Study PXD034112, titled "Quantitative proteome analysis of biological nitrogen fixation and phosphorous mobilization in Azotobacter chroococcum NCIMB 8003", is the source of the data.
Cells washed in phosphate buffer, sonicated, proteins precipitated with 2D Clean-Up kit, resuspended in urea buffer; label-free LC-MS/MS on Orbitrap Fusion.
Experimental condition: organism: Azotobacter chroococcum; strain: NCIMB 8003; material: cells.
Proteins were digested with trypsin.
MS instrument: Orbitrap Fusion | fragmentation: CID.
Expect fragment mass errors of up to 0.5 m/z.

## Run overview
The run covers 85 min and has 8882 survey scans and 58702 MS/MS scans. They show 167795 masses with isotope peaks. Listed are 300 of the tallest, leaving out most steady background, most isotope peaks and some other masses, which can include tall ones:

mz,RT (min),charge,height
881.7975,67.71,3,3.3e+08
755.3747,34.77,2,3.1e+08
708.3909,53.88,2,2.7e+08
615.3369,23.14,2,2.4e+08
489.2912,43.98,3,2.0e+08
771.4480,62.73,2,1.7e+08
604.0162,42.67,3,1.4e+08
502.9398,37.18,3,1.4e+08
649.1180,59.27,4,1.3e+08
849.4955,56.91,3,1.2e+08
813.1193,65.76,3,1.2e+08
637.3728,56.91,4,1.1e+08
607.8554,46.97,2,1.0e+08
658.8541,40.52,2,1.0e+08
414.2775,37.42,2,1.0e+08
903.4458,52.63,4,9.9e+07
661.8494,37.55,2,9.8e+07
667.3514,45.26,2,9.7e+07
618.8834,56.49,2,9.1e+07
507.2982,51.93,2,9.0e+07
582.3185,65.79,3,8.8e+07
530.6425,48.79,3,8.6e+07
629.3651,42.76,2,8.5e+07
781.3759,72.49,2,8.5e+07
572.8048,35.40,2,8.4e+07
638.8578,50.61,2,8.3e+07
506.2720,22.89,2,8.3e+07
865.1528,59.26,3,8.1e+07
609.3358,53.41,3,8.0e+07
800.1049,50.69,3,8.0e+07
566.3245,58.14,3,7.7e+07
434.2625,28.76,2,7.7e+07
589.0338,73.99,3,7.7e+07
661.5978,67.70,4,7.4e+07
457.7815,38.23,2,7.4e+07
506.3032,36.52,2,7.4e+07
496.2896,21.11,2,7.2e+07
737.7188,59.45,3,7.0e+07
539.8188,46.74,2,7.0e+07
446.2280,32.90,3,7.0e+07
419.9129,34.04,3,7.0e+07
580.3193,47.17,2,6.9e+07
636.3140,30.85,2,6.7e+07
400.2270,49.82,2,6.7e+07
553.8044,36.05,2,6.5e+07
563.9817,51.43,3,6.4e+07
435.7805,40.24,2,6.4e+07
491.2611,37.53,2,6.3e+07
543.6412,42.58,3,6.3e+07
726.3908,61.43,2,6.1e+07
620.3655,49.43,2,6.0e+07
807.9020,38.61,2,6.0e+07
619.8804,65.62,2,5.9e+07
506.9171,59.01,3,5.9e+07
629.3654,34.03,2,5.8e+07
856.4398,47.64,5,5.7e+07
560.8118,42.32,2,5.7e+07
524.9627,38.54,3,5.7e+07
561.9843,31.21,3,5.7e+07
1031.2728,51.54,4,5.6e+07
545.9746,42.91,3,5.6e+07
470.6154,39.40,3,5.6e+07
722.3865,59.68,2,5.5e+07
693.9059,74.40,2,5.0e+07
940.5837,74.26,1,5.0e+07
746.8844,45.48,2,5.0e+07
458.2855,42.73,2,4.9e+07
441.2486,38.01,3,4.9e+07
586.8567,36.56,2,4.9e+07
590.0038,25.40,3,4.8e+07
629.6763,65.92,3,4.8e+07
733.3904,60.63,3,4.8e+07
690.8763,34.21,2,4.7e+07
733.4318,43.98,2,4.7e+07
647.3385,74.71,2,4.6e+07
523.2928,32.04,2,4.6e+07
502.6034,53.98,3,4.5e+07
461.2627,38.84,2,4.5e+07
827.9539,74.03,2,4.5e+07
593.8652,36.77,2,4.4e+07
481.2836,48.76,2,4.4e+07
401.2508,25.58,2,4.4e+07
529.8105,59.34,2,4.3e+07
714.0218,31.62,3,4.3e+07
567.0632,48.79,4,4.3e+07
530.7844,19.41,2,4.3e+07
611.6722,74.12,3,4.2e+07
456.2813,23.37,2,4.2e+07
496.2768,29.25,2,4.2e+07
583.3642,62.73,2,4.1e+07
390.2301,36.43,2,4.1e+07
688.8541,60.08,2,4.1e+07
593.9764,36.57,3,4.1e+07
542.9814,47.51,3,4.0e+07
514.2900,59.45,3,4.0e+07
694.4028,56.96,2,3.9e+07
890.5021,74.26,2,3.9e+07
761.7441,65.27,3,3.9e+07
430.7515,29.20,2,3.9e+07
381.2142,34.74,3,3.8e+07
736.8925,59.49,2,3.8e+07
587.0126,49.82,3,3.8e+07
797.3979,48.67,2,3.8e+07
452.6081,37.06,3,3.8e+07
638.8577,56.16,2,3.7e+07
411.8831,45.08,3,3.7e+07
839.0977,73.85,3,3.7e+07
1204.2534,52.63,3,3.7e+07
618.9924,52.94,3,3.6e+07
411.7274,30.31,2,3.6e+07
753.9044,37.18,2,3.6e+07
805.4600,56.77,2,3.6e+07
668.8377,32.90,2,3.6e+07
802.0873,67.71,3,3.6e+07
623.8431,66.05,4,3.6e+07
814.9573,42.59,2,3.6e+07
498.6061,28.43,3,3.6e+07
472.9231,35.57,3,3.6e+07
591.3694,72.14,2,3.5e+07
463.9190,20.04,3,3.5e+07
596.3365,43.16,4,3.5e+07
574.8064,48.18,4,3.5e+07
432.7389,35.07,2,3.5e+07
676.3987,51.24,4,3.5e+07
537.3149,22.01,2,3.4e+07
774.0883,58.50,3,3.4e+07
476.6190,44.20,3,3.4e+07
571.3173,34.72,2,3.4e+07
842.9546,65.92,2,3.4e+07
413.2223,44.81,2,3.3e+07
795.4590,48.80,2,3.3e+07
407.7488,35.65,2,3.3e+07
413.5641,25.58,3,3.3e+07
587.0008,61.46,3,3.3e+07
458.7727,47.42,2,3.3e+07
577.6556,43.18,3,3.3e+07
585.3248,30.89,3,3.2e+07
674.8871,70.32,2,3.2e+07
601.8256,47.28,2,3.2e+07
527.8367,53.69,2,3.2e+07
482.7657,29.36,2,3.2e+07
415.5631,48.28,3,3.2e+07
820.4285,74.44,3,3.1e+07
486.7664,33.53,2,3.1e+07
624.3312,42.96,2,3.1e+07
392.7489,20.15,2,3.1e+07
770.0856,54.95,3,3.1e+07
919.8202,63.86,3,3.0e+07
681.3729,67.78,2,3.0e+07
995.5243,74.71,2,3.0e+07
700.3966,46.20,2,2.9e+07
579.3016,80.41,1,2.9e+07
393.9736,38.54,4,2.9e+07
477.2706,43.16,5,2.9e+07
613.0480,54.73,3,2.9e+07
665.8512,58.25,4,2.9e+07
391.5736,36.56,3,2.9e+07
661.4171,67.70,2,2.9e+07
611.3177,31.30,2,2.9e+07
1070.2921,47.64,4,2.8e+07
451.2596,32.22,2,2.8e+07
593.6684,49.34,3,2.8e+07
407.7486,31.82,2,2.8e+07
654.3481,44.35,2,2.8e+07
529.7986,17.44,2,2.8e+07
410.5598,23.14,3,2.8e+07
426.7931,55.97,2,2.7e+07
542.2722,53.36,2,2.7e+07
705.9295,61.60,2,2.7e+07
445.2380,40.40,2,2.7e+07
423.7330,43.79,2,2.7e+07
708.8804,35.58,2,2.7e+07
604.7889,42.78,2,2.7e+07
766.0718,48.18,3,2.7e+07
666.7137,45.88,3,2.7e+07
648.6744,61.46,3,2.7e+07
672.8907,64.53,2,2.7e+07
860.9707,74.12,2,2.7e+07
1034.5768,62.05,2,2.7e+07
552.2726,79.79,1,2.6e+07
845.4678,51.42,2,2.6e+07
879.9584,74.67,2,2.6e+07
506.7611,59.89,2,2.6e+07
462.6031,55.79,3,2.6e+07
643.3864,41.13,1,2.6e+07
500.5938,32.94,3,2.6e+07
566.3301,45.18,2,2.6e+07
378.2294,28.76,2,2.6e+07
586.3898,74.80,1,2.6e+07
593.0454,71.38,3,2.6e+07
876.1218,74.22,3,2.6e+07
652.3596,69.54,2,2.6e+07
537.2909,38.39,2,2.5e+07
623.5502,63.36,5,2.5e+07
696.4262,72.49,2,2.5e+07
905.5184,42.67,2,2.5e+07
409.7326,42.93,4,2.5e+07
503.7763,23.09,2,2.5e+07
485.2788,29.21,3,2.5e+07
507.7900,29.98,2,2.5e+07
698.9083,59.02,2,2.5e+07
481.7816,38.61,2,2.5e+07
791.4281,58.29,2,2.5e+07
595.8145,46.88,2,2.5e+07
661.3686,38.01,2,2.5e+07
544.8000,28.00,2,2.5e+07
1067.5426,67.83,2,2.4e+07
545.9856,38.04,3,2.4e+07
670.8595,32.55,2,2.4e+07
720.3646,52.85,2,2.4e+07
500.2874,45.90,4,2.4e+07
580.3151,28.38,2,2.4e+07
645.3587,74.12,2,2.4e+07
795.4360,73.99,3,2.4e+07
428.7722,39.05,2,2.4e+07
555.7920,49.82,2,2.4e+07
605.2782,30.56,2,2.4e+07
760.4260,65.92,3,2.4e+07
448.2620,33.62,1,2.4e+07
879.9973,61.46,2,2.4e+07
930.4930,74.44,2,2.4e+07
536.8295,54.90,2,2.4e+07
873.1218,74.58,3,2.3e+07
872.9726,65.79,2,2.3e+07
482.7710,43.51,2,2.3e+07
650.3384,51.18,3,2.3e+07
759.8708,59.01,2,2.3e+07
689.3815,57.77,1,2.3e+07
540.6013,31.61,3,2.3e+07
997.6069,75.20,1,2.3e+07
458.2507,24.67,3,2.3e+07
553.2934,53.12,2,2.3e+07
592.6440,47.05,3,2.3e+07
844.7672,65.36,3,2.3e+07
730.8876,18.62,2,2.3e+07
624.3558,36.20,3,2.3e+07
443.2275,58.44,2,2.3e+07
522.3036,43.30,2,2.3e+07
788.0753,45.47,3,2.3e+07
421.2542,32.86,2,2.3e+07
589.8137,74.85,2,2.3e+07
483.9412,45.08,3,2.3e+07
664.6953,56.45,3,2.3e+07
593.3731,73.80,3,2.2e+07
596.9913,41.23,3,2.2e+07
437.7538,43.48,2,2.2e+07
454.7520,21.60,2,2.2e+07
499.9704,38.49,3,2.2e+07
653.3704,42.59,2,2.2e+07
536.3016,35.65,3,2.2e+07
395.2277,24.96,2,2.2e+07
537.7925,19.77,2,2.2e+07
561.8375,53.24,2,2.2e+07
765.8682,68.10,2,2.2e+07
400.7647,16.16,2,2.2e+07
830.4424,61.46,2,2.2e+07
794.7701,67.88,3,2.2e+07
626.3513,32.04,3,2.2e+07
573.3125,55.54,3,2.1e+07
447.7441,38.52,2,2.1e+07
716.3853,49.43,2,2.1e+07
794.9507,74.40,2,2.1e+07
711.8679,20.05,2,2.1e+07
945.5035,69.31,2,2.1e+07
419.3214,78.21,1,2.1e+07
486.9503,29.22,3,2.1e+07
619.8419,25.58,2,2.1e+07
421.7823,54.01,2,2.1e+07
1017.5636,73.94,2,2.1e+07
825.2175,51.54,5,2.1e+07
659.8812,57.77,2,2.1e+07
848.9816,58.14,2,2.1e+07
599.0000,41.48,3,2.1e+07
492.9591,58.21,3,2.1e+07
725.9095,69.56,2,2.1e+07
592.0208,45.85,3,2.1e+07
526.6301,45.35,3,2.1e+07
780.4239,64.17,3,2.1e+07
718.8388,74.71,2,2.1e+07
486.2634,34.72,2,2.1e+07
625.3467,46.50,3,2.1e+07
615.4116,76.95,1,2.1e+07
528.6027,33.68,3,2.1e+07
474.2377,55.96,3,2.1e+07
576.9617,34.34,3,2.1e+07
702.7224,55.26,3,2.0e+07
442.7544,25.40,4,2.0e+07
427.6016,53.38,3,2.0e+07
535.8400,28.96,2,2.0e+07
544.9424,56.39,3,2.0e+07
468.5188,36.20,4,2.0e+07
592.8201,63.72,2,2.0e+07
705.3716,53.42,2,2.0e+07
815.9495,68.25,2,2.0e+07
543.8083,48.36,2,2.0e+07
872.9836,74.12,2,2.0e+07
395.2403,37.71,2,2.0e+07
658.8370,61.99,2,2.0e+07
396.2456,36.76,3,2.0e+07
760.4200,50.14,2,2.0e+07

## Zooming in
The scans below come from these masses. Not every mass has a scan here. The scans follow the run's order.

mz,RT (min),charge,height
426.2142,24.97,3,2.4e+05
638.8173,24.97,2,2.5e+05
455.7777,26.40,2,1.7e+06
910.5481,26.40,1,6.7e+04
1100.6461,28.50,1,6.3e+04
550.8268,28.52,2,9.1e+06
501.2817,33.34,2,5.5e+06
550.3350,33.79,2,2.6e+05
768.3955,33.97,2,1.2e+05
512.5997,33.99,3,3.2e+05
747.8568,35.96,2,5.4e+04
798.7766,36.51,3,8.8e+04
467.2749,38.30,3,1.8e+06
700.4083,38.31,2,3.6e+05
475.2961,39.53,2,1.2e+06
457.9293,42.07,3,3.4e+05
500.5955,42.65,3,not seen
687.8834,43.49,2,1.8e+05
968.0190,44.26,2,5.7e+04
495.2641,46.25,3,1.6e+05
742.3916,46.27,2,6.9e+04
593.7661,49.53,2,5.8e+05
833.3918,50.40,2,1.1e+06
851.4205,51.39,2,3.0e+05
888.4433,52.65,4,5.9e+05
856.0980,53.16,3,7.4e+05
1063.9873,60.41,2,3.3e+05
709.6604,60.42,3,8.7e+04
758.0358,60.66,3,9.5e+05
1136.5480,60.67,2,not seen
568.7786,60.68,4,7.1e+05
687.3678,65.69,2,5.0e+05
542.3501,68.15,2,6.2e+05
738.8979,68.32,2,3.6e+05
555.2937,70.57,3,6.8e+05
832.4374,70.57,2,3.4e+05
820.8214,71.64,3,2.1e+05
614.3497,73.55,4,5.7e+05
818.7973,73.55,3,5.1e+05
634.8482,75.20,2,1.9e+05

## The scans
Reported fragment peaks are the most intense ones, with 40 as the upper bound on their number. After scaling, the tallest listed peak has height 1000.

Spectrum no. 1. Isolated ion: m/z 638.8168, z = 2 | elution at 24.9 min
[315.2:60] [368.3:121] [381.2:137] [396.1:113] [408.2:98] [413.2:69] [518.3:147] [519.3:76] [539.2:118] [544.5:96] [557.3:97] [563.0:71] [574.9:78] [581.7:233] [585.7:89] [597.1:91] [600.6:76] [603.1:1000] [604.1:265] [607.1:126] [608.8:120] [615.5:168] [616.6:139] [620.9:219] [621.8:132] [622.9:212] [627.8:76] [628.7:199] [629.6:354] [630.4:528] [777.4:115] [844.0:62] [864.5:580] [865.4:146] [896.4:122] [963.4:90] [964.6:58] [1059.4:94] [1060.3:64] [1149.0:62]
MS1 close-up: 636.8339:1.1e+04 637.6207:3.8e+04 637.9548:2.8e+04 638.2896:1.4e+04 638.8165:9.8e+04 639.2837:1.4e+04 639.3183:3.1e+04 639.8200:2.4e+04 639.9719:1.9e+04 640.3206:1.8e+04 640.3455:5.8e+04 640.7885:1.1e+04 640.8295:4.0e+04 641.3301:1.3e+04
Peak identities: [(603.1, "y11 2+"), (864.5, "y7"), (629.6, "parent-H2O 2+"), (518.3, "y4"), (865.4, "y7 M+1"), (381.2, "y3"), (896.4, "b9"), (777.4, "y6"), (396.1, "b5-NH3"), (1059.4, "b10"), (963.4, "y8"), (574.9, "y10 2+"), (413.2, "b5"), (1060.3, "b10 M+1"), (964.6, "y8 M+1")]
Possible peptides:
- AGANVSQMHYAK, 0.99

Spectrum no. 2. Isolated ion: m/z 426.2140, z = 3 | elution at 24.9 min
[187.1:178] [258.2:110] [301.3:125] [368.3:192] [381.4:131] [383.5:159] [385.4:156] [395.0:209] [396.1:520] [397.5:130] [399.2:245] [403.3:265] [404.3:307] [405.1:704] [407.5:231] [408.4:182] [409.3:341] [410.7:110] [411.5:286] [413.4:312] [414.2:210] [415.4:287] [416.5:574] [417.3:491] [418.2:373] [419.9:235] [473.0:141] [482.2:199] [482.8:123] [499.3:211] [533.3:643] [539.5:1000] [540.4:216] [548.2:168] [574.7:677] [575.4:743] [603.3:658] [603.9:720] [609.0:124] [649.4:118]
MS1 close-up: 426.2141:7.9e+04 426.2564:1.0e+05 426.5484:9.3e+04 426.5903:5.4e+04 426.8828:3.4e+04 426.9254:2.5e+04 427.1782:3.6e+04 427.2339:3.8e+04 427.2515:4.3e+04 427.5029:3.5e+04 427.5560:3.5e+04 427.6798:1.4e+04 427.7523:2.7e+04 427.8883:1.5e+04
Same neutral mass as scan 1, at another charge and at about the same time. The peaks in common include that scan's b5, y3, y10 2+ and y11 2+.
Peak identities: [(539.5, "y9 2+"), (574.7, "y10 2+"), (603.3, "y11 2+"), (413.4, "b5"), (482.2, "y8 2+ or b6-H2O"), (381.4, "y3"), (649.4, "y5")]
Possible peptides:
- AGANVSQMHYAK, 0.99

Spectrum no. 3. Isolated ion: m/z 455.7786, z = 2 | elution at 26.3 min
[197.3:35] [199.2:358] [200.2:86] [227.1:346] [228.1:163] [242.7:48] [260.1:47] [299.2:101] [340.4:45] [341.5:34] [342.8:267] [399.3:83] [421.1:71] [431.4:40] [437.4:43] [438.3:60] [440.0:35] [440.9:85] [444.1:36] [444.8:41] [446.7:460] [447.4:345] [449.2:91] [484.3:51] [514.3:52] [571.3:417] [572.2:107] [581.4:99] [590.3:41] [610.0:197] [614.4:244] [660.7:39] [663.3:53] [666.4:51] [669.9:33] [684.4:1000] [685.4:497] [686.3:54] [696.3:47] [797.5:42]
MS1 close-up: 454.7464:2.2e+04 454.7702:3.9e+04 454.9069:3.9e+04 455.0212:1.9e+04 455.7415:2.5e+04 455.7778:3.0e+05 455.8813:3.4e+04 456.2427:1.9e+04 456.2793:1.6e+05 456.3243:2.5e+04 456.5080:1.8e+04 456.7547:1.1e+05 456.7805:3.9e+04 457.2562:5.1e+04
Peak identities: [(684.4, "y6"), (685.4, "y6 M+1"), (446.7, "parent-H2O 2+"), (571.3, "y5"), (199.2, "a2"), (227.1, "b2"), (342.8, "y6 2+"), (572.2, "y5 M+1"), (399.3, "y7 2+"), (663.3, "b6"), (514.3, "y4"), (666.4, "y6-H2O"), (340.4, "b3"), (797.5, "y7")]
Possible peptides:
- LLIGEHTK, 0.99

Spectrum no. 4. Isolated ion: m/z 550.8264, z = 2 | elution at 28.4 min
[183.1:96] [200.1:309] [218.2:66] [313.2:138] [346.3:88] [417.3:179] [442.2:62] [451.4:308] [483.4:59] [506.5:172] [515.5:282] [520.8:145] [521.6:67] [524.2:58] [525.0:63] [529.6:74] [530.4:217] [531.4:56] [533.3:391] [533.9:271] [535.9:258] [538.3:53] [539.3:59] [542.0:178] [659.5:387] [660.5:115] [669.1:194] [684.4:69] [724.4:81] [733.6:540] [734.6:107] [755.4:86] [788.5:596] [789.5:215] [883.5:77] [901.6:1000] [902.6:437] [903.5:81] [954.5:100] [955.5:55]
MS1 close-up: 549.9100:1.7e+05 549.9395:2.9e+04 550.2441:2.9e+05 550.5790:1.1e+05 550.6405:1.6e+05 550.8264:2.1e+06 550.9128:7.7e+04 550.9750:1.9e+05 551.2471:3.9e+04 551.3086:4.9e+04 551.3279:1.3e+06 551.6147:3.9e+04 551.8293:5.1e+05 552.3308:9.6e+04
Peak identities: [(901.6, "y8"), (788.5, "y7"), (902.6, "y8 M+1"), (659.5, "y6"), (200.1, "b2"), (451.4, "y8 2+"), (515.5, "y9 2+"), (530.4, "y5"), (789.5, "y7 M+1"), (417.3, "y4"), (542.0, "parent-H2O 2+"), (506.5, "y9-H2O 2+"), (313.2, "b3"), (660.5, "y6 M+1"), (954.5, "b9"), (183.1, "b2-NH3"), (346.3, "y3"), (755.4, "b7"), (684.4, "b6"), (218.2, "y2"), (442.2, "b4"), (531.4, "y5 M+1"), (955.5, "b9 M+1")]
Possible peptides:
- AQLEEIAKAK, 0.99

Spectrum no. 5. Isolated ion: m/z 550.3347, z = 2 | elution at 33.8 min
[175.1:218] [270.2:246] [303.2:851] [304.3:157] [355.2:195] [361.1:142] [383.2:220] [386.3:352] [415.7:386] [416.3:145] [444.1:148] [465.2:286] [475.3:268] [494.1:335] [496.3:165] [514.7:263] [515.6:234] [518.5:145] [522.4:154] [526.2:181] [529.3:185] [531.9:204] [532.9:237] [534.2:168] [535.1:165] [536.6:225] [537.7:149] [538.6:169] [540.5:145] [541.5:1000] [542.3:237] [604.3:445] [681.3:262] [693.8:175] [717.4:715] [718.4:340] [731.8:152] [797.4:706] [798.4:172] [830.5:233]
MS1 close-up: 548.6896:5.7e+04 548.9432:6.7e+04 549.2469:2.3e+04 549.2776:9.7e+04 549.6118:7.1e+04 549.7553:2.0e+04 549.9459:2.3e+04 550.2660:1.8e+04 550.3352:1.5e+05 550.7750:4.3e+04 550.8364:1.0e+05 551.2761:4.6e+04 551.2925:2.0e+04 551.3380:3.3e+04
Peak identities: [(541.5, "parent-H2O 2+"), (303.2, "y2"), (717.4, "y6"), (797.4, "b8"), (604.3, "y5"), (415.7, "y7 2+"), (718.4, "y6 M+1"), (494.1, "y9 2+"), (475.3, "y4"), (270.2, "b3"), (830.5, "y7"), (383.2, "b4"), (175.1, "y1"), (355.2, "a4"), (798.4, "b8 M+1"), (496.3, "b5")]
Possible peptides:
- IGVIIEGDKR, 0.99

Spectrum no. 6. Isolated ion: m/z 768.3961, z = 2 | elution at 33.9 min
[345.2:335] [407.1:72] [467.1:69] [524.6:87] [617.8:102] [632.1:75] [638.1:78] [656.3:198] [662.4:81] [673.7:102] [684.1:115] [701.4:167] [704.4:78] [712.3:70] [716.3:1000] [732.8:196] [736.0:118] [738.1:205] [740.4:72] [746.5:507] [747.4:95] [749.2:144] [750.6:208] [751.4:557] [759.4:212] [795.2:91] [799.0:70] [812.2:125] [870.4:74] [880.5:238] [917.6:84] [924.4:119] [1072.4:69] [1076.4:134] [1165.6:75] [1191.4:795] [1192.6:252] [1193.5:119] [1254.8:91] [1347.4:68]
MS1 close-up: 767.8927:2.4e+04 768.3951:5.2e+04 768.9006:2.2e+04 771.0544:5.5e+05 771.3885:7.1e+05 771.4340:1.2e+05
Peak identities: [(1191.4, "b10"), (345.2, "y3"), (1192.6, "b10 M+1"), (880.5, "b7"), (759.4, "parent-H2O 2+"), (656.3, "y6"), (1076.4, "b9"), (812.2, "y7"), (924.4, "y8-NH3"), (795.2, "y7-NH3"), (407.1, "y7 2+"), (467.1, "b4")]
Possible peptides:
- TYMAQERPVDAVR, 0.99

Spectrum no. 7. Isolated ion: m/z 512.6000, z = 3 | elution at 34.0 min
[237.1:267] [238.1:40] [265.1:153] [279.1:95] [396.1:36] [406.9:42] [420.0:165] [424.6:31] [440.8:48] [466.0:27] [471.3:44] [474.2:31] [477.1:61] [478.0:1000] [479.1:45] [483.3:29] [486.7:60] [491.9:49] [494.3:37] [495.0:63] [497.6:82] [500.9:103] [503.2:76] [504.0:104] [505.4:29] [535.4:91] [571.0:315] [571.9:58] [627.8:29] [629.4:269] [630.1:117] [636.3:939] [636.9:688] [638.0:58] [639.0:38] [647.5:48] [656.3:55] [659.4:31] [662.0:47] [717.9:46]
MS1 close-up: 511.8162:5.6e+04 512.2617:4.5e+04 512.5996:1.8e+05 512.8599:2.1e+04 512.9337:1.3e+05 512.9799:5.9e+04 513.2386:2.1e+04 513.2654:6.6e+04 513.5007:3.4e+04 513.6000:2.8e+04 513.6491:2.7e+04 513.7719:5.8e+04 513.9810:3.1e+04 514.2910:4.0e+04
Peak identities: [(636.3, "y11 2+"), (571.0, "y10 2+"), (237.1, "a2"), (265.1, "b2"), (535.4, "y9 2+"), (656.3, "y6"), (440.8, "b7 2+"), (717.9, "y12 2+"), (471.3, "y8 2+"), (406.9, "y7 2+"), (396.1, "b3")]
Possible peptides:
- TYMAQERPVDAVR, 0.99

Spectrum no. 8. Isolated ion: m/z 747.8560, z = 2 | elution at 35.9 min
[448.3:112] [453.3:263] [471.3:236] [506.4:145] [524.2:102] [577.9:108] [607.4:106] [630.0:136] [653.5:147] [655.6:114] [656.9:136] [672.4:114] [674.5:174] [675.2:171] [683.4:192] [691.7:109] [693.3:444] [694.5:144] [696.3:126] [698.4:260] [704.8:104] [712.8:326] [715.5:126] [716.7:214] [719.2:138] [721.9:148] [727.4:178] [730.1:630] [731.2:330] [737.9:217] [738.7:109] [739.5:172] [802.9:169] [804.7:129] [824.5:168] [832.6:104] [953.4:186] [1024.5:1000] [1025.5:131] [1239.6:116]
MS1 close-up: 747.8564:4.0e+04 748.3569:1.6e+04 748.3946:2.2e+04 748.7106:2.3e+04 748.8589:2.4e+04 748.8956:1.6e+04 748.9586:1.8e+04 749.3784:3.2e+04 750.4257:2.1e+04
Peak identities: [(1024.5, "y10"), (693.3, "y7"), (453.3, "b5-H2O"), (471.3, "b5"), (953.4, "y9"), (824.5, "y8"), (653.5, "b7-H2O"), (1025.5, "y10 M+1"), (448.3, "y4"), (524.2, "b6-H2O")]
Possible peptides:
- AGQTIAEMGSTGTDR, 0.90

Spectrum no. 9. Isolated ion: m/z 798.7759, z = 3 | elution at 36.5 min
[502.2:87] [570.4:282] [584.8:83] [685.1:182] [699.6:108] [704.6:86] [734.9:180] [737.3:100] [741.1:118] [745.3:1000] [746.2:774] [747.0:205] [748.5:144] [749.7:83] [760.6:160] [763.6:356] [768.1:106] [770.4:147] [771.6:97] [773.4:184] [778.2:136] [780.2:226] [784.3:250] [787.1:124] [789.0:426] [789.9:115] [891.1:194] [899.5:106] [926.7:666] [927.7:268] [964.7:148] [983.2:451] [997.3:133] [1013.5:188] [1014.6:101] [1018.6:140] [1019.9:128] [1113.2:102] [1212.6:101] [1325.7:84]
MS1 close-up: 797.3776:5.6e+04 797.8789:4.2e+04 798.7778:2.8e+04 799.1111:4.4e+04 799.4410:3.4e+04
Peak identities: [(926.7, "y18 2+"), (983.2, "y19 2+"), (570.4, "y5"), (891.1, "y17 2+"), (1013.5, "y9"), (770.4, "y7"), (748.5, "b16 2+"), (741.1, "y14-H2O 2+"), (699.6, "y6"), (899.5, "y8"), (1212.6, "y11"), (1014.6, "y9 M+1")]
Possible peptides:
- VAGMAIAGKPKGTAQNEAEPINVK, 0.90

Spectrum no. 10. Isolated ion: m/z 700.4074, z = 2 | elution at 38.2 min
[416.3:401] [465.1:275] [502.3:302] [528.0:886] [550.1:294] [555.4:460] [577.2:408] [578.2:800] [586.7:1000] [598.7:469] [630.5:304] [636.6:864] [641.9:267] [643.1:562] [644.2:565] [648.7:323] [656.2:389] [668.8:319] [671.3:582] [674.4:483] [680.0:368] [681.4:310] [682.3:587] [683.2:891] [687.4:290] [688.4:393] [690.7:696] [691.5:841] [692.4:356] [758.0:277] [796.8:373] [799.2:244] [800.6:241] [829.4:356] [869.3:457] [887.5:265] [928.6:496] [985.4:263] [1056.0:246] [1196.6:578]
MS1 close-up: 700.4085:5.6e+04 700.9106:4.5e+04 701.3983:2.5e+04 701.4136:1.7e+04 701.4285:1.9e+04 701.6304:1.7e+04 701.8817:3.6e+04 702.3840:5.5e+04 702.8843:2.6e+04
Peak identities: [(691.5, "parent-H2O 2+"), (1196.6, "b10"), (928.6, "y8"), (869.3, "b7"), (416.3, "y4"), (687.4, "y6"), (465.1, "y8 2+"), (800.6, "y7")]
Possible peptides:
- IDQDKIRDVIGK, 0.99

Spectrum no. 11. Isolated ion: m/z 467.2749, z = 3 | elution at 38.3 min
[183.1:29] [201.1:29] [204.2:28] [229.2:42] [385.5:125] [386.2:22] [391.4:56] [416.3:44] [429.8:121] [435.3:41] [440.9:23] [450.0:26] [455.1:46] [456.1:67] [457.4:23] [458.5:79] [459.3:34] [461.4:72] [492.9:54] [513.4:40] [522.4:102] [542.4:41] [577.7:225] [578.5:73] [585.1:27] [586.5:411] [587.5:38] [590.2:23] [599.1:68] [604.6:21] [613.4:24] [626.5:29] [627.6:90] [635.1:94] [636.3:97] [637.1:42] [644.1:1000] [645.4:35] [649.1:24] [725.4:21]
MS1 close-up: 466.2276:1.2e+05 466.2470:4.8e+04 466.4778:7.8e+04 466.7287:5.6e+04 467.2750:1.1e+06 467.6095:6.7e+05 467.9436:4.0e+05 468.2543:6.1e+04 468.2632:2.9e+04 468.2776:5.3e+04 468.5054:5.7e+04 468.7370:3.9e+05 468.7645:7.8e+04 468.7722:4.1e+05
Peak identities: [(644.1, "y11 2+"), (586.5, "y10 2+"), (577.7, "y10-H2O 2+ or y10-NH3 2+"), (385.5, "y10-H2O 3+"), (429.8, "y11 3+"), (522.4, "y9 2+"), (635.1, "y11-H2O 2+"), (627.6, "b11 2+"), (599.1, "b10 2+"), (492.9, "b8 2+"), (416.3, "y4"), (229.2, "b2"), (435.3, "b7 2+"), (542.4, "b9 2+"), (201.1, "a2"), (204.2, "y2")]
Possible peptides:
- IDQDKIRDVIGK, 0.99

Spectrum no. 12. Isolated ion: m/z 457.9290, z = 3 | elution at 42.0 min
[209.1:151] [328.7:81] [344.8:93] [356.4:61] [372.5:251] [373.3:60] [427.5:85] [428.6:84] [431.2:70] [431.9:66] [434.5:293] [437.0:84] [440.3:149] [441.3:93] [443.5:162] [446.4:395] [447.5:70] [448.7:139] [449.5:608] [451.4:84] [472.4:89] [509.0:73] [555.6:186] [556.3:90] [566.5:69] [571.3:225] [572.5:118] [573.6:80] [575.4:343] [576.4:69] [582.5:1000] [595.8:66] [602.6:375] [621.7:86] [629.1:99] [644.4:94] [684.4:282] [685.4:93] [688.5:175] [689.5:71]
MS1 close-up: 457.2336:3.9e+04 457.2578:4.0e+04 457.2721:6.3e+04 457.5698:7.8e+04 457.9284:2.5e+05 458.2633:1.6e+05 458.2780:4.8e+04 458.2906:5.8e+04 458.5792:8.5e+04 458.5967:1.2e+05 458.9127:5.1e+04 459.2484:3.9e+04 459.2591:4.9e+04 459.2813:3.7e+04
Peak identities: [(582.5, "y9 2+"), (575.4, "y4"), (684.4, "b6"), (571.3, "b5"), (688.5, "y5"), (209.1, "b2"), (685.4, "b6 M+1"), (344.8, "y5 2+"), (509.0, "y8 2+"), (689.5, "y5 M+1"), (576.4, "y4 M+1")]
Possible peptides:
- AHFTNILNKWK, 0.75

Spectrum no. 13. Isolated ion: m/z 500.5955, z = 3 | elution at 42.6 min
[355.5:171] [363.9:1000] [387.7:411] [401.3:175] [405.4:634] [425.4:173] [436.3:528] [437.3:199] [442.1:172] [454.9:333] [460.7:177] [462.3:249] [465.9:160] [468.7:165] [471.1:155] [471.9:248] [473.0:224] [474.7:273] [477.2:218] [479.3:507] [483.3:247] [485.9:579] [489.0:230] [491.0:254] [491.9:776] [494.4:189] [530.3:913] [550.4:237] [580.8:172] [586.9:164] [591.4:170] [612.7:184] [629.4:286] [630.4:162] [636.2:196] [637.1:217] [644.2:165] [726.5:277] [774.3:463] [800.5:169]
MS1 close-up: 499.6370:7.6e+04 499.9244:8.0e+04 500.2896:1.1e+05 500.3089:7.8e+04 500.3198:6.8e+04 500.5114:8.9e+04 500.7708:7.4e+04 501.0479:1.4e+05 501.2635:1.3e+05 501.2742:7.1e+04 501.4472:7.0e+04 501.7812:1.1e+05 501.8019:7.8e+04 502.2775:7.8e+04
Peak identities: [(363.9, "y6 2+"), (530.3, "y4 or b4"), (485.9, "y8 2+ or b8 2+"), (436.3, "b7 2+"), (774.3, "b6"), (387.7, "b6 2+"), (629.4, "y5"), (726.5, "y6"), (550.4, "b9 2+"), (612.7, "y10 2+"), (401.3, "y3")]
Possible peptides:
- M[Oxidation]ERPDEPVEILR, 0.99

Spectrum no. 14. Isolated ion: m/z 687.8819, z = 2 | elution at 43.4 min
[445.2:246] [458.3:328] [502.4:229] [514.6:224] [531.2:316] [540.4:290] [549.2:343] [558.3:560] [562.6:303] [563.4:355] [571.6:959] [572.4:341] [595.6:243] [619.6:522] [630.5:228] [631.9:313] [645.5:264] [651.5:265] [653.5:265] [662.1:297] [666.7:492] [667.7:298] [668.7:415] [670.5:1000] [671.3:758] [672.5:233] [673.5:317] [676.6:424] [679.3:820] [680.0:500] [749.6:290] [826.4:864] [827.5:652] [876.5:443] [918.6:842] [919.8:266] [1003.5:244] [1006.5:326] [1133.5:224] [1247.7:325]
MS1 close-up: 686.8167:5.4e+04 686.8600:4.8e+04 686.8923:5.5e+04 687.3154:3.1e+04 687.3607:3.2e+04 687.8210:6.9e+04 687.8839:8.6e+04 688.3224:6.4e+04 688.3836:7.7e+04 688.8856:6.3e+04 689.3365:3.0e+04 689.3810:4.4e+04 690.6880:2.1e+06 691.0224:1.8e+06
Peak identities: [(679.3, "parent-H2O 2+"), (876.5, "y9"), (676.6, "y7"), (562.6, "y6"), (1133.5, "y11")]
Possible peptides:
- KLQESLNGMLGGK, 0.60

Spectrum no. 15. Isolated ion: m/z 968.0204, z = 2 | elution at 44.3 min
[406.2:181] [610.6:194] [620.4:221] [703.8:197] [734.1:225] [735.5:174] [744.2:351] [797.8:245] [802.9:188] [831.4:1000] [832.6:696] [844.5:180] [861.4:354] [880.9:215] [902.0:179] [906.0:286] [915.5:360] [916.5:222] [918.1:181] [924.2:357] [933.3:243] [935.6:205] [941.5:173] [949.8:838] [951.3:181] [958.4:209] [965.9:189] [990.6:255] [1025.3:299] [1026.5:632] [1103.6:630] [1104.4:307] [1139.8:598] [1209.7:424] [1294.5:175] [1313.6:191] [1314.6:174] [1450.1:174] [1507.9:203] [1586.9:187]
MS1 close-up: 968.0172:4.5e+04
Peak identities: no ion series assigned
Possible peptides: no confident match

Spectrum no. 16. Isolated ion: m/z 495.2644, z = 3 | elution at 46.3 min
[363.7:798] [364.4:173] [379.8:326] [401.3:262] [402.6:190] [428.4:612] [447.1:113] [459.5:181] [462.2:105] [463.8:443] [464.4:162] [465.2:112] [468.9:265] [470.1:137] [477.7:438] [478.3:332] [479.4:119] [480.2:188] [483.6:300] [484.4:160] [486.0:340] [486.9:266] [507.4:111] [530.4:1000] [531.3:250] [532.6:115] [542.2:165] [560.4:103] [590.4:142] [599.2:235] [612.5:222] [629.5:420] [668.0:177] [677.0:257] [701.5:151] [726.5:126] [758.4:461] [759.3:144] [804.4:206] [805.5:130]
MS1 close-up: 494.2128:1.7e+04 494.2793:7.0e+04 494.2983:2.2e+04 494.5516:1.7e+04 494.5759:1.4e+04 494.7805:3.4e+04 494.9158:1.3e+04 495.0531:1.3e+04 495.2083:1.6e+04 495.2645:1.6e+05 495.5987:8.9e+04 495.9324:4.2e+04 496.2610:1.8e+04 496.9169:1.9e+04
Against scan 13, the neutral mass is about 15.99 Da lighter. Shared peaks include that scan's y3, y5, y6 and y6 2+. Shifted by that mass, divided by the ion's charge: scan 13's b6 to 758.4, b6 2+ to 379.8, b9 2+ to 542.2.
Peak identities: [(530.4, "y4"), (363.7, "y6 2+"), (428.4, "y7 2+ or b7 2+"), (758.4, "b6"), (477.7, "b8 2+"), (629.5, "y5"), (486.0, "y8 2+"), (379.8, "b6 2+"), (468.9, "b8-H2O 2+"), (401.3, "y3"), (677.0, "y11 2+"), (531.3, "y4 M+1"), (542.2, "b9 2+"), (759.3, "b6 M+1"), (726.5, "y6")]
Possible peptides:
- MERPDEPVEILR, 0.99

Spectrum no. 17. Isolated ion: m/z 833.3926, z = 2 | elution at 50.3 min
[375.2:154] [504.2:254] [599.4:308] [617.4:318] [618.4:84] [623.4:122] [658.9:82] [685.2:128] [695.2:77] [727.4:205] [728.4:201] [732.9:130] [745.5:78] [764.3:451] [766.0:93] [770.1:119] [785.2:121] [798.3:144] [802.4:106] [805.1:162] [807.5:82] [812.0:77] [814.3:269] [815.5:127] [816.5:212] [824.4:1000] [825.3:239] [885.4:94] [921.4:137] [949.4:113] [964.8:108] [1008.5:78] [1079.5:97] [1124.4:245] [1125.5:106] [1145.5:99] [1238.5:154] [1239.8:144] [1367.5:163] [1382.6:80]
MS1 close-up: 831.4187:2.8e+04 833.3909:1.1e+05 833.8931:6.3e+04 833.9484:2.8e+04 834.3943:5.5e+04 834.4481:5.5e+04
Peak identities: [(824.4, "parent-H2O 2+"), (764.3, "y6"), (617.4, "y5"), (814.3, "b7-NH3"), (504.2, "y4"), (1124.4, "y9"), (1367.5, "y11"), (1238.5, "y10"), (375.2, "y3"), (685.2, "b6-NH3"), (1125.5, "y9 M+1"), (1145.5, "b10-NH3"), (885.4, "b8-NH3"), (618.4, "y5 M+1")]
Possible peptides:
- QAVENC[Carbamidomethyl]EAFLEAER, 0.99

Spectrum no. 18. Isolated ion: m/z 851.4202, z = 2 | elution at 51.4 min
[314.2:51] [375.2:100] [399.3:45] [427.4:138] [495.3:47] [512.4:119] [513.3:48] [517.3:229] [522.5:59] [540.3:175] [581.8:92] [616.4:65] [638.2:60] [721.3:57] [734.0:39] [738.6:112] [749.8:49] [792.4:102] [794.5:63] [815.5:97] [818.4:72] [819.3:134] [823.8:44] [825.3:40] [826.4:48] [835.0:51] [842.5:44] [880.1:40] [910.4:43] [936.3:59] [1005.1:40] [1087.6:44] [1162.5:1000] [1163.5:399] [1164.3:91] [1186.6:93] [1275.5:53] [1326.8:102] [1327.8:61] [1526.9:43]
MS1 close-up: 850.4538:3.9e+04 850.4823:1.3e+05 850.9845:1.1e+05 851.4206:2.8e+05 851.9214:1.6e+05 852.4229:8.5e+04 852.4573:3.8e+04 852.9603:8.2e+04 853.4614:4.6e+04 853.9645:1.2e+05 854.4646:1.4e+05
Peak identities: [(1162.5, "y11"), (1163.5, "y11 M+1"), (517.3, "y4-H2O"), (540.3, "b5"), (427.4, "b4"), (512.4, "a5"), (738.6, "y14 2+ or a7"), (792.4, "y7"), (375.2, "y3"), (581.8, "y11 2+"), (638.2, "y12 2+"), (522.5, "b5-H2O"), (936.3, "y9"), (721.3, "y6"), (1275.5, "y12"), (399.3, "a4"), (842.5, "parent-H2O 2+"), (910.4, "b9")]
Possible peptides:
- LLAELPEGSADAC[Carbamidomethyl]AER, 0.99

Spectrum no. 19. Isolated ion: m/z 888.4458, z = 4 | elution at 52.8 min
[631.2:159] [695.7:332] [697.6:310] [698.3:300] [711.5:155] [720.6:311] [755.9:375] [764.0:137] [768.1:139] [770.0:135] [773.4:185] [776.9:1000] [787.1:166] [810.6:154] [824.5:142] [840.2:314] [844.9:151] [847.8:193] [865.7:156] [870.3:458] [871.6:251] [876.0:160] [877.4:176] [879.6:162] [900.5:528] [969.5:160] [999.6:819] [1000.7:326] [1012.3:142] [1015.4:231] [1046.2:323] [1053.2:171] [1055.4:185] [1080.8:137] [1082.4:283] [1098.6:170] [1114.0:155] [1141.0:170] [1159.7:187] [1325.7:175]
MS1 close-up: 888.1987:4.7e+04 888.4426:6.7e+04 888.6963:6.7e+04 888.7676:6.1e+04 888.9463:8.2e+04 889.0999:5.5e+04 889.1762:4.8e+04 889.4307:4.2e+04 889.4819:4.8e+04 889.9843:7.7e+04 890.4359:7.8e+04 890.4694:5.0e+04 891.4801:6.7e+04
Peak identities: [(776.9, "b13 2+"), (999.6, "y18 2+"), (900.5, "y8"), (695.7, "b12 2+"), (1015.4, "y9"), (1325.7, "b23 2+ or y23-H2O 2+"), (1053.2, "b18 2+"), (1098.6, "y10-H2O"), (969.5, "b9"), (1012.3, "b27 3+"), (764.0, "y20 3+")]
Possible peptides:
- LTRIDPDASYEQYPIGERETVTDPTEGQVNR at M+1, 0.90

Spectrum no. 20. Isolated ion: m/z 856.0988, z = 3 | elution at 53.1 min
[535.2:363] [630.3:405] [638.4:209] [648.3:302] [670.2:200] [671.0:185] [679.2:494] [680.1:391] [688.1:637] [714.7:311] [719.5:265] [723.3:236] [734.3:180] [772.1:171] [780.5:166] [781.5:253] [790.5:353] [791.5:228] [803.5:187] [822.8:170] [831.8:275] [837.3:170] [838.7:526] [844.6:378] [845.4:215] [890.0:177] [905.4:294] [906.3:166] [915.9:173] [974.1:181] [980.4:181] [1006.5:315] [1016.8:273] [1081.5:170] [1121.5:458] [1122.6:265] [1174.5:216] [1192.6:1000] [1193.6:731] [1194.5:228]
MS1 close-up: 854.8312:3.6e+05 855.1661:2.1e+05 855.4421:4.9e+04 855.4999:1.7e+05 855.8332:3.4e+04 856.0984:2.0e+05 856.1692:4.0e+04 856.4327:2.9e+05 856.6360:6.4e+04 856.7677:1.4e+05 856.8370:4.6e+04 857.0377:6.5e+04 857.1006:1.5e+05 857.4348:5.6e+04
Peak identities: [(1192.6, "y11"), (1193.6, "y11 M+1"), (688.1, "b12 2+"), (1121.5, "y10"), (535.2, "y4"), (790.5, "y7"), (1006.5, "y9"), (648.3, "y5"), (905.4, "y8"), (831.8, "b15 2+"), (1016.8, "b19 2+"), (719.5, "y6"), (1122.6, "y10 M+1"), (723.3, "b13 2+"), (791.5, "y7 M+1"), (638.4, "b11 2+"), (915.9, "b17-NH3 2+ or b17-H2O 2+"), (772.1, "b14-H2O 2+"), (1081.5, "b20 2+"), (906.3, "y8 M+1"), (780.5, "b7-NH3")]
Possible peptides:
- QLQGKELSYNNVADTDAALEC[Carbamidomethyl]VK, 0.90

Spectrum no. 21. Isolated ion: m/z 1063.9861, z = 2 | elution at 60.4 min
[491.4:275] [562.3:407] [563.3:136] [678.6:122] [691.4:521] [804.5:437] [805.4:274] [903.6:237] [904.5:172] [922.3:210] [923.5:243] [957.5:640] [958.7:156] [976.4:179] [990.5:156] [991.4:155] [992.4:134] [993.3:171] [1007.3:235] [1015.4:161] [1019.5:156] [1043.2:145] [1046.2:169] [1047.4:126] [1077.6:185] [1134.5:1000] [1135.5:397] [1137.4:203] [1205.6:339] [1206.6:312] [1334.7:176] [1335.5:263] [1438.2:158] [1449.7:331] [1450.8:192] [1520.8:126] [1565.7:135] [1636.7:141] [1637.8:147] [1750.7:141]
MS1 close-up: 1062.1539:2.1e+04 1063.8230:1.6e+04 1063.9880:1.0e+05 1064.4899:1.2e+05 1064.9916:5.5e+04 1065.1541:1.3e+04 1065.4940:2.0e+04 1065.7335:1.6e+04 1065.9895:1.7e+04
Peak identities: [(1134.5, "y12"), (957.5, "y19 2+"), (691.4, "y7"), (804.5, "y8"), (562.3, "y6"), (1135.5, "y12 M+1"), (1205.6, "y13"), (1449.7, "y15"), (1206.6, "y13 M+1"), (491.4, "y5"), (805.4, "y8 M+1"), (903.6, "y9"), (1007.3, "y20 2+"), (922.3, "b8"), (1137.4, "b11"), (1450.8, "y15 M+1"), (1077.6, "y11"), (976.4, "b9-NH3"), (1334.7, "y14"), (993.3, "b9"), (990.5, "y10"), (1637.8, "b16 M+1"), (1636.7, "b16"), (1750.7, "y18"), (563.3, "y6 M+1"), (1565.7, "b15"), (1520.8, "y16")]
Possible peptides:
- NVYDDADEAGSSVLEAGTDAK, 0.99

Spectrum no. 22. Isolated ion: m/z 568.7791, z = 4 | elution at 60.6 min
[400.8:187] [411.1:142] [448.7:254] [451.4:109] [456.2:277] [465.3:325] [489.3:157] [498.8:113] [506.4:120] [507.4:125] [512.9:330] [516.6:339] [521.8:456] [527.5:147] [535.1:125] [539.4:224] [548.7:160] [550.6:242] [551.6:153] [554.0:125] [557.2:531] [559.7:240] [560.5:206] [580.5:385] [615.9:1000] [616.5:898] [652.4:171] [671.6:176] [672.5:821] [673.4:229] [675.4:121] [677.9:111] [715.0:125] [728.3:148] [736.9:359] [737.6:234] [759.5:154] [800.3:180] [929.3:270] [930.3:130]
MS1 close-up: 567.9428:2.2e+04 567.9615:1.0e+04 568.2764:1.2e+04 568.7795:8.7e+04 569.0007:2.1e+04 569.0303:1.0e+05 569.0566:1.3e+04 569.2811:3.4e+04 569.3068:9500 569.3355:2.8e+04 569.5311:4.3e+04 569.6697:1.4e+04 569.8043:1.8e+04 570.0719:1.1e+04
Peak identities: [(615.9, "y9 2+"), (672.5, "y10 2+"), (557.2, "b10 2+"), (521.8, "b9 2+"), (580.5, "y8 2+"), (736.9, "y11 2+"), (516.6, "y7 2+"), (512.9, "b9-H2O 2+"), (465.3, "b8 2+"), (929.3, "b8"), (400.8, "b7 2+"), (800.3, "b7"), (489.3, "y3"), (411.1, "y9 3+"), (930.3, "b8 M+1"), (675.4, "y4"), (677.9, "b12 2+")]
Possible peptides:
- TSHTEDEELAQIKDWWQR, 0.99

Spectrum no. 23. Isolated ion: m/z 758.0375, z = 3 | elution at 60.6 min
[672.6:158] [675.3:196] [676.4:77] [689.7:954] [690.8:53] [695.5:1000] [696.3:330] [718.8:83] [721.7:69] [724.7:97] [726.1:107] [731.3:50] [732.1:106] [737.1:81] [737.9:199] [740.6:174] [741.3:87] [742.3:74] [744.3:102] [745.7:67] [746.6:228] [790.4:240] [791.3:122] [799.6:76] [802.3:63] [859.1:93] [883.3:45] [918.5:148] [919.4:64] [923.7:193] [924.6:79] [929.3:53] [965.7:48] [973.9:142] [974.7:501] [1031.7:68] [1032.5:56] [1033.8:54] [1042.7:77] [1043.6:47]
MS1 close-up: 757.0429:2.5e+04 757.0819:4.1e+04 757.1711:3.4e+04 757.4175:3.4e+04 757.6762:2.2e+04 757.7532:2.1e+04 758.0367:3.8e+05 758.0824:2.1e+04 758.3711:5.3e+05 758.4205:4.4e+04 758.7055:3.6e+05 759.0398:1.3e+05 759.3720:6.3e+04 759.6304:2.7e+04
Same neutral mass as scan 22, in a different charge state and at about the same time. Shared peaks include scan 22's b8, y4, y10 2+ and y11 2+.
Peak identities: [(695.5, "y16 3+"), (790.4, "y5"), (675.3, "y4"), (923.7, "y14 2+"), (672.6, "y10 2+"), (918.5, "y6"), (973.9, "y15 2+"), (791.3, "y5 M+1"), (724.7, "y17 3+"), (859.1, "y13 2+"), (737.1, "y11 2+"), (676.4, "y4 M+1"), (799.6, "b14 2+"), (1031.7, "y7"), (919.4, "y6 M+1"), (1032.5, "y7 M+1"), (929.3, "b8")]
Possible peptides:
- TSHTEDEELAQIKDWWQR, 0.99

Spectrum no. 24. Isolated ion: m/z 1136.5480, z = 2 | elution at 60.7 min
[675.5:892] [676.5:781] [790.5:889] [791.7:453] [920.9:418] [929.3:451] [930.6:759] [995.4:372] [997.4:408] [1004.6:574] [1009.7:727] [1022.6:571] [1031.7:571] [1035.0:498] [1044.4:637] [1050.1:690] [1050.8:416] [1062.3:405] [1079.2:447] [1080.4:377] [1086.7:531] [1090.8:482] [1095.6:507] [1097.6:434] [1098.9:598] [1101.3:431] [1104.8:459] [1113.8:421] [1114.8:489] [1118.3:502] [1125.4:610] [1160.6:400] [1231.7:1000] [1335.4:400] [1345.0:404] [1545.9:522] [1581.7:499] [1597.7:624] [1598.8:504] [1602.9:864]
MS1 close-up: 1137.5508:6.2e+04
Same neutral mass as scan 23, at another charge and at about the same time. Recurring here: scan 23's b8, y4, y5 and y7.
Peak identities: [(675.5, "y4"), (790.5, "y5"), (1597.7, "b14"), (1031.7, "y7"), (1598.8, "b14 M+1"), (791.7, "y5 M+1"), (929.3, "b8")]
Possible peptides:
- TSHTEDEELAQIKDWWQR, 0.90

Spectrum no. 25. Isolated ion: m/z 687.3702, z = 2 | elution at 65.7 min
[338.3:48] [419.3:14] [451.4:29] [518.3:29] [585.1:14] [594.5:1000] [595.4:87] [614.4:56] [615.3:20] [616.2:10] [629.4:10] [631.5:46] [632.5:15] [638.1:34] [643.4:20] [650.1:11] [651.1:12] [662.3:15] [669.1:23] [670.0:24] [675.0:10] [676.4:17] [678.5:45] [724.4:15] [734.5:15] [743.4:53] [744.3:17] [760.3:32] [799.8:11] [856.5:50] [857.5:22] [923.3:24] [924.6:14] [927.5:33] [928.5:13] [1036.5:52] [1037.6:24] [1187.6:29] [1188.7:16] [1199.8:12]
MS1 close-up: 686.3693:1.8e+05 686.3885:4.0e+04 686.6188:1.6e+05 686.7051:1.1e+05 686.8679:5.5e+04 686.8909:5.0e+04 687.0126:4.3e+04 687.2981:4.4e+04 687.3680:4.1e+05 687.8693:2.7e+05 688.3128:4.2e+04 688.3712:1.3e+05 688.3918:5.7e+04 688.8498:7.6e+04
Peak identities: [(594.5, "y9 2+"), (614.4, "y4"), (743.4, "y5"), (1036.5, "b9"), (856.5, "y6"), (338.3, "y2"), (631.5, "b6"), (678.5, "parent-H2O 2+"), (638.1, "y10 2+"), (927.5, "y7"), (760.3, "b7"), (451.4, "y3"), (1187.6, "y9"), (518.3, "b5"), (1037.6, "b9 M+1"), (923.3, "b8"), (857.5, "y6 M+1"), (615.3, "y4 M+1"), (744.3, "y5 M+1"), (1188.7, "y9 M+1"), (632.5, "b6 M+1"), (928.5, "y7 M+1")]
Possible peptides:
- VSPYALEYLYR, 0.99

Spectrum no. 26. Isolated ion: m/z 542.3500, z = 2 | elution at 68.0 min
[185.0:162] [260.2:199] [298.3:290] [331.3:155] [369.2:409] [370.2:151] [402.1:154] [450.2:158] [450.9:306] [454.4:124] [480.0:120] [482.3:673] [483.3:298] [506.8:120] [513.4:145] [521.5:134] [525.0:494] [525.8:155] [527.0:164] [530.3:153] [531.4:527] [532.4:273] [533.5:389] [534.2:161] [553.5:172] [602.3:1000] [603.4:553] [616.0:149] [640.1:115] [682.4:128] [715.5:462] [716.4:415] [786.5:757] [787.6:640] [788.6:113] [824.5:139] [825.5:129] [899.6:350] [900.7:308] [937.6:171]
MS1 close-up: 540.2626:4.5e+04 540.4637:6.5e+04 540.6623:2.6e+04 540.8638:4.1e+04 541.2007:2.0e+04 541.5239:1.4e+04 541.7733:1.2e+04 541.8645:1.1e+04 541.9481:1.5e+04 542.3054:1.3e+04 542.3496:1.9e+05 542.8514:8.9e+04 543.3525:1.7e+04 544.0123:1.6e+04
Peak identities: [(602.3, "y5"), (786.5, "y7"), (482.3, "b5"), (715.5, "y6"), (369.2, "b4"), (533.5, "parent-H2O 2+"), (899.6, "y8"), (483.3, "b5 M+1"), (298.3, "b3"), (260.2, "y2"), (937.6, "b9"), (185.0, "b2"), (450.2, "y8 2+"), (824.5, "b8"), (454.4, "a5"), (506.8, "y9 2+")]
Possible peptides:
- ALLALVDQLK, 0.95

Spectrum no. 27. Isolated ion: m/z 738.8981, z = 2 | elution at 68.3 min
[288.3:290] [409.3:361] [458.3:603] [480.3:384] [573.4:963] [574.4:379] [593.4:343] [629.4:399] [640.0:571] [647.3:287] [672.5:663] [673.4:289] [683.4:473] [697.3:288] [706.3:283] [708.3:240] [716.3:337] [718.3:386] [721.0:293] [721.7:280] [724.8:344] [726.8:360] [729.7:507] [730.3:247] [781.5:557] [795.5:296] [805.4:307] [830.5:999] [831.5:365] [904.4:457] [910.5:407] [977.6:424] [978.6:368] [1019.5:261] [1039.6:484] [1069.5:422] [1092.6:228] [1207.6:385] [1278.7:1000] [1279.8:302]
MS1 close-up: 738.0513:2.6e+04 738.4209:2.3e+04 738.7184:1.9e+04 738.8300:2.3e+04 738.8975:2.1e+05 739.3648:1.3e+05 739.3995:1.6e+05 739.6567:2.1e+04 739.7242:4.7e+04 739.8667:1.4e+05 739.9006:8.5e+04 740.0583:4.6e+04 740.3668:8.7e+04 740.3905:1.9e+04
Peak identities: [(1278.7, "y12"), (830.5, "y8"), (573.4, "y5"), (672.5, "y6"), (458.3, "y4"), (640.0, "y12 2+"), (729.7, "parent-H2O 2+"), (904.4, "b9"), (977.6, "y9"), (629.4, "b6-H2O"), (1207.6, "y11"), (574.4, "y5 M+1"), (831.5, "y8 M+1"), (805.4, "b8"), (1279.8, "y12 M+1"), (288.3, "y2"), (673.4, "y6 M+1"), (647.3, "b6"), (706.3, "a7"), (1019.5, "b10"), (1092.6, "y10")]
Possible peptides:
- VVADDFSAVDGIIR, 0.99

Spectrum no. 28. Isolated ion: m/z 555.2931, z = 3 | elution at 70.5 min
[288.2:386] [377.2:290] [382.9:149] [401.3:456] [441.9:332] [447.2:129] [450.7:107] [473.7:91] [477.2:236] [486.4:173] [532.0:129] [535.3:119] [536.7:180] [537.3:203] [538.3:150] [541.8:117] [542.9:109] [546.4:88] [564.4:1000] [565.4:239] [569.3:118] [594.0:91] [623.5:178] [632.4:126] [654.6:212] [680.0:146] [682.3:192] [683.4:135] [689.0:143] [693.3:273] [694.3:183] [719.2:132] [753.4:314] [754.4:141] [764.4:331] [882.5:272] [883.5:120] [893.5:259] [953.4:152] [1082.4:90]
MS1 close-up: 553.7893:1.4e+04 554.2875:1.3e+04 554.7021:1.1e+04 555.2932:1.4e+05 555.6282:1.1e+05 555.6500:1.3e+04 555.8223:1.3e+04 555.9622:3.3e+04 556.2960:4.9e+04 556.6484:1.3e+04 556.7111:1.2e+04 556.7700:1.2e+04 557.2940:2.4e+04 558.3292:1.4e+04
Peak identities: [(564.4, "y4"), (401.3, "y3"), (288.2, "y2"), (441.9, "b7-H2O 2+"), (764.4, "y6"), (753.4, "b6-H2O"), (377.2, "b6-H2O 2+"), (693.3, "y5"), (893.5, "y7"), (565.4, "y4 M+1"), (682.3, "b5-H2O"), (623.5, "b10-H2O 2+"), (486.4, "b8 2+"), (382.9, "y6 2+"), (680.0, "b11-H2O 2+"), (689.0, "b11 2+"), (754.4, "b6-H2O M+1"), (447.2, "y7 2+"), (632.4, "b10 2+"), (569.3, "b4-H2O"), (541.8, "b9-H2O 2+"), (450.7, "b7 2+"), (546.4, "y4-H2O")]
Possible peptides:
- EDWRLAEAEYLLR, 0.99

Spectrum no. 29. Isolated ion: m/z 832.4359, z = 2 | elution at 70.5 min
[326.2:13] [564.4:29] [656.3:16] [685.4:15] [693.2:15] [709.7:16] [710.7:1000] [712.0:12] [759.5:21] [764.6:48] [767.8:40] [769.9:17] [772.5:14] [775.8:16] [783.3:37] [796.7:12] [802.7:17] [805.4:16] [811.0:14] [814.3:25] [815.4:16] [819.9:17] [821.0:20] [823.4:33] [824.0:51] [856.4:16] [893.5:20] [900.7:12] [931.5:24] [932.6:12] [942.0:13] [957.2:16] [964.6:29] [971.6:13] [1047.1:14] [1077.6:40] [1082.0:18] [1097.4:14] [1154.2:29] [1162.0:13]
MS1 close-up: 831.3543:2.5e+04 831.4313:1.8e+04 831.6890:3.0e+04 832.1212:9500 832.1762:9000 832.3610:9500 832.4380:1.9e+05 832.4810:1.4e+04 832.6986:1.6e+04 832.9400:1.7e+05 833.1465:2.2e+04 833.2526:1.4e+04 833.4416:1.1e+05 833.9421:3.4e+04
Peak identities: [(710.7, "y11 2+"), (764.6, "y6"), (767.8, "y12 2+"), (1077.6, "y9"), (823.4, "parent-H2O 2+"), (964.6, "y8"), (564.4, "y4")]
Possible peptides:
- EDWRLAEAEYLLR, 0.99

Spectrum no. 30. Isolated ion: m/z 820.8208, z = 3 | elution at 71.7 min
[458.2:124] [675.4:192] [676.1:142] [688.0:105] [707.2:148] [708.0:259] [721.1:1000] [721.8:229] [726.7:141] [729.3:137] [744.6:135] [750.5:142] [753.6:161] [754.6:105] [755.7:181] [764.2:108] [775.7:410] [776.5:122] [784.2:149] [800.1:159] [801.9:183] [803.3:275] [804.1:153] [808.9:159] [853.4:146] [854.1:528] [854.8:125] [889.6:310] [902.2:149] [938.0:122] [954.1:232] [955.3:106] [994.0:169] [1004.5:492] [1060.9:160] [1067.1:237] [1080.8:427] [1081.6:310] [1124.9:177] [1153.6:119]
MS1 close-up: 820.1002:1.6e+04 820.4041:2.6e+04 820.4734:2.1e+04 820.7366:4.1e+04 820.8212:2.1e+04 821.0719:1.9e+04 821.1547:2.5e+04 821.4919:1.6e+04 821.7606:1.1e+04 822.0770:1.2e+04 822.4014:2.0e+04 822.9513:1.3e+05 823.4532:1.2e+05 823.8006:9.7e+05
Peak identities: [(1004.5, "y18 2+"), (775.7, "y13 2+"), (675.4, "y11 2+"), (1124.9, "y20 2+"), (1060.9, "y19 2+"), (853.4, "y15 2+")]
Possible peptides:
- LVQLTEAGVVTPLERDQIIPLR, 0.90

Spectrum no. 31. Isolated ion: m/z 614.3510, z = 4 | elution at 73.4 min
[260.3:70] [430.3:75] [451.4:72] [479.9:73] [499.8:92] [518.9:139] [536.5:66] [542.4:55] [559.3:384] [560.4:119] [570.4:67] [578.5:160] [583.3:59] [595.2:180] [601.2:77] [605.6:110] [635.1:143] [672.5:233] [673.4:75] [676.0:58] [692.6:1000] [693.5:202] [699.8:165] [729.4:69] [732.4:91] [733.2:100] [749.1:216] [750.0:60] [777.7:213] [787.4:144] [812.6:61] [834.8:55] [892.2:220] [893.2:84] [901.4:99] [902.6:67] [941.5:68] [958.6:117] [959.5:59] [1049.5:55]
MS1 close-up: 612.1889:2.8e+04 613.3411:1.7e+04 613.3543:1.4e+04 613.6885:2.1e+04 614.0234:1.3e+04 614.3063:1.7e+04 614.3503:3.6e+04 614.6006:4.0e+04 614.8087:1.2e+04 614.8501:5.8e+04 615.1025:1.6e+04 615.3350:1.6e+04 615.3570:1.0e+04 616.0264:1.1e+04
Peak identities: [(692.6, "b14 2+"), (559.3, "y5"), (672.5, "y6"), (892.2, "b18 2+"), (749.1, "b15 2+"), (777.7, "b16 2+"), (595.2, "b18 3+"), (699.8, "y13 2+ or b21 3+"), (578.5, "b12 2+"), (787.4, "y7"), (635.1, "b13 2+"), (518.9, "b16 3+"), (560.4, "y5 M+1"), (958.6, "y9"), (733.2, "y21 3+"), (901.4, "y8"), (499.8, "b15 3+"), (673.4, "y6 M+1"), (430.3, "y4"), (479.9, "y9 2+"), (451.4, "y8 2+"), (260.3, "y2"), (729.4, "b7"), (941.5, "y9-NH3"), (902.6, "y8 M+1"), (536.5, "y10 2+"), (959.5, "y9 M+1"), (542.4, "y5-NH3")]
Possible peptides:
- GTVKEVDAKGAVIDLGNDIEAVLK, 0.99

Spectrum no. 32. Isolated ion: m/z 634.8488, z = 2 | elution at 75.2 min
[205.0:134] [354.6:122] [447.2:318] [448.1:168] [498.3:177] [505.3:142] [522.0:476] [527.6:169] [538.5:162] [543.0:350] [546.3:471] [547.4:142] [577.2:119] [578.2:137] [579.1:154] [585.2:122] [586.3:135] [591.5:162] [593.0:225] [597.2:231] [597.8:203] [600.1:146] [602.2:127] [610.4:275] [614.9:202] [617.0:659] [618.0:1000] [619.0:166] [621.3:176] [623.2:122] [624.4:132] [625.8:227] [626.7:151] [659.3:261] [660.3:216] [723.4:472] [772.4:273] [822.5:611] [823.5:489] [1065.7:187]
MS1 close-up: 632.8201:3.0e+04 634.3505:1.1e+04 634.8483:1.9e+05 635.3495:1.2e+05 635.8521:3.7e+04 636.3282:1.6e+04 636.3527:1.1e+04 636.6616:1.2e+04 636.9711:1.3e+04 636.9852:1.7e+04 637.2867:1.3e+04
Peak identities: [(822.5, "b8"), (723.4, "b7"), (546.3, "y5"), (447.2, "y4"), (610.4, "b6"), (772.4, "y7"), (659.3, "y6"), (625.8, "parent-H2O 2+"), (547.4, "y5 M+1"), (205.0, "y2")]
Possible peptides:
- VNPGELLVEIEG, 0.90

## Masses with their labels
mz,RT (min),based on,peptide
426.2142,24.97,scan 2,AGANVSQMHYAK
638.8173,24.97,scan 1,AGANVSQMHYAK
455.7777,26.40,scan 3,LLIGEHTK
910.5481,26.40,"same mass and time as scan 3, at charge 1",LLIGEHTK
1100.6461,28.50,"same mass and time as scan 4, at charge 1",AQLEEIAKAK
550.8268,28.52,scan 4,AQLEEIAKAK
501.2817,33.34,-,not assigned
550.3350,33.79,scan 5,IGVIIEGDKR
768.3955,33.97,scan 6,TYMAQERPVDAVR
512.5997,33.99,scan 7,TYMAQERPVDAVR
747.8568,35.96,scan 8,AGQTIAEMGSTGTDR
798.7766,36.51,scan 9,VAGMAIAGKPKGTAQNEAEPINVK
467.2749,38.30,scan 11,IDQDKIRDVIGK
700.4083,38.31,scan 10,IDQDKIRDVIGK
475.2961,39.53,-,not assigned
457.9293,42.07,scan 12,AHFTNILNKWK (uncertain)
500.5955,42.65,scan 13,M[Oxidation]ERPDEPVEILR
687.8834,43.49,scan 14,KLQESLNGMLGGK (uncertain)
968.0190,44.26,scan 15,not assigned
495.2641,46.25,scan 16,MERPDEPVEILR
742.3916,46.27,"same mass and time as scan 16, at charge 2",MERPDEPVEILR
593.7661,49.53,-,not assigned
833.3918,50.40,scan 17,QAVENC[Carbamidomethyl]EAFLEAER
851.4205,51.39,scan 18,LLAELPEGSADAC[Carbamidomethyl]AER
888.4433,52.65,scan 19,LTRIDPDASYEQYPIGERETVTDPTEGQVNR at M+1
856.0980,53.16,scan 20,QLQGKELSYNNVADTDAALEC[Carbamidomethyl]VK
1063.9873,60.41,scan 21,NVYDDADEAGSSVLEAGTDAK
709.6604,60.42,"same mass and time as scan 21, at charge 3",NVYDDADEAGSSVLEAGTDAK
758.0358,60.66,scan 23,TSHTEDEELAQIKDWWQR
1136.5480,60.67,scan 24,TSHTEDEELAQIKDWWQR
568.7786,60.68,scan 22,TSHTEDEELAQIKDWWQR
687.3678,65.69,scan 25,VSPYALEYLYR
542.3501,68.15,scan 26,ALLALVDQLK
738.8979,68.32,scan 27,VVADDFSAVDGIIR
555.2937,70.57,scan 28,EDWRLAEAEYLLR
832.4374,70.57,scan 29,EDWRLAEAEYLLR
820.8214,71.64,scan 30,LVQLTEAGVVTPLERDQIIPLR
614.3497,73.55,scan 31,GTVKEVDAKGAVIDLGNDIEAVLK
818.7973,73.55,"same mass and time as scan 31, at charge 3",GTVKEVDAKGAVIDLGNDIEAVLK
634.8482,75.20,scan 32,VNPGELLVEIEG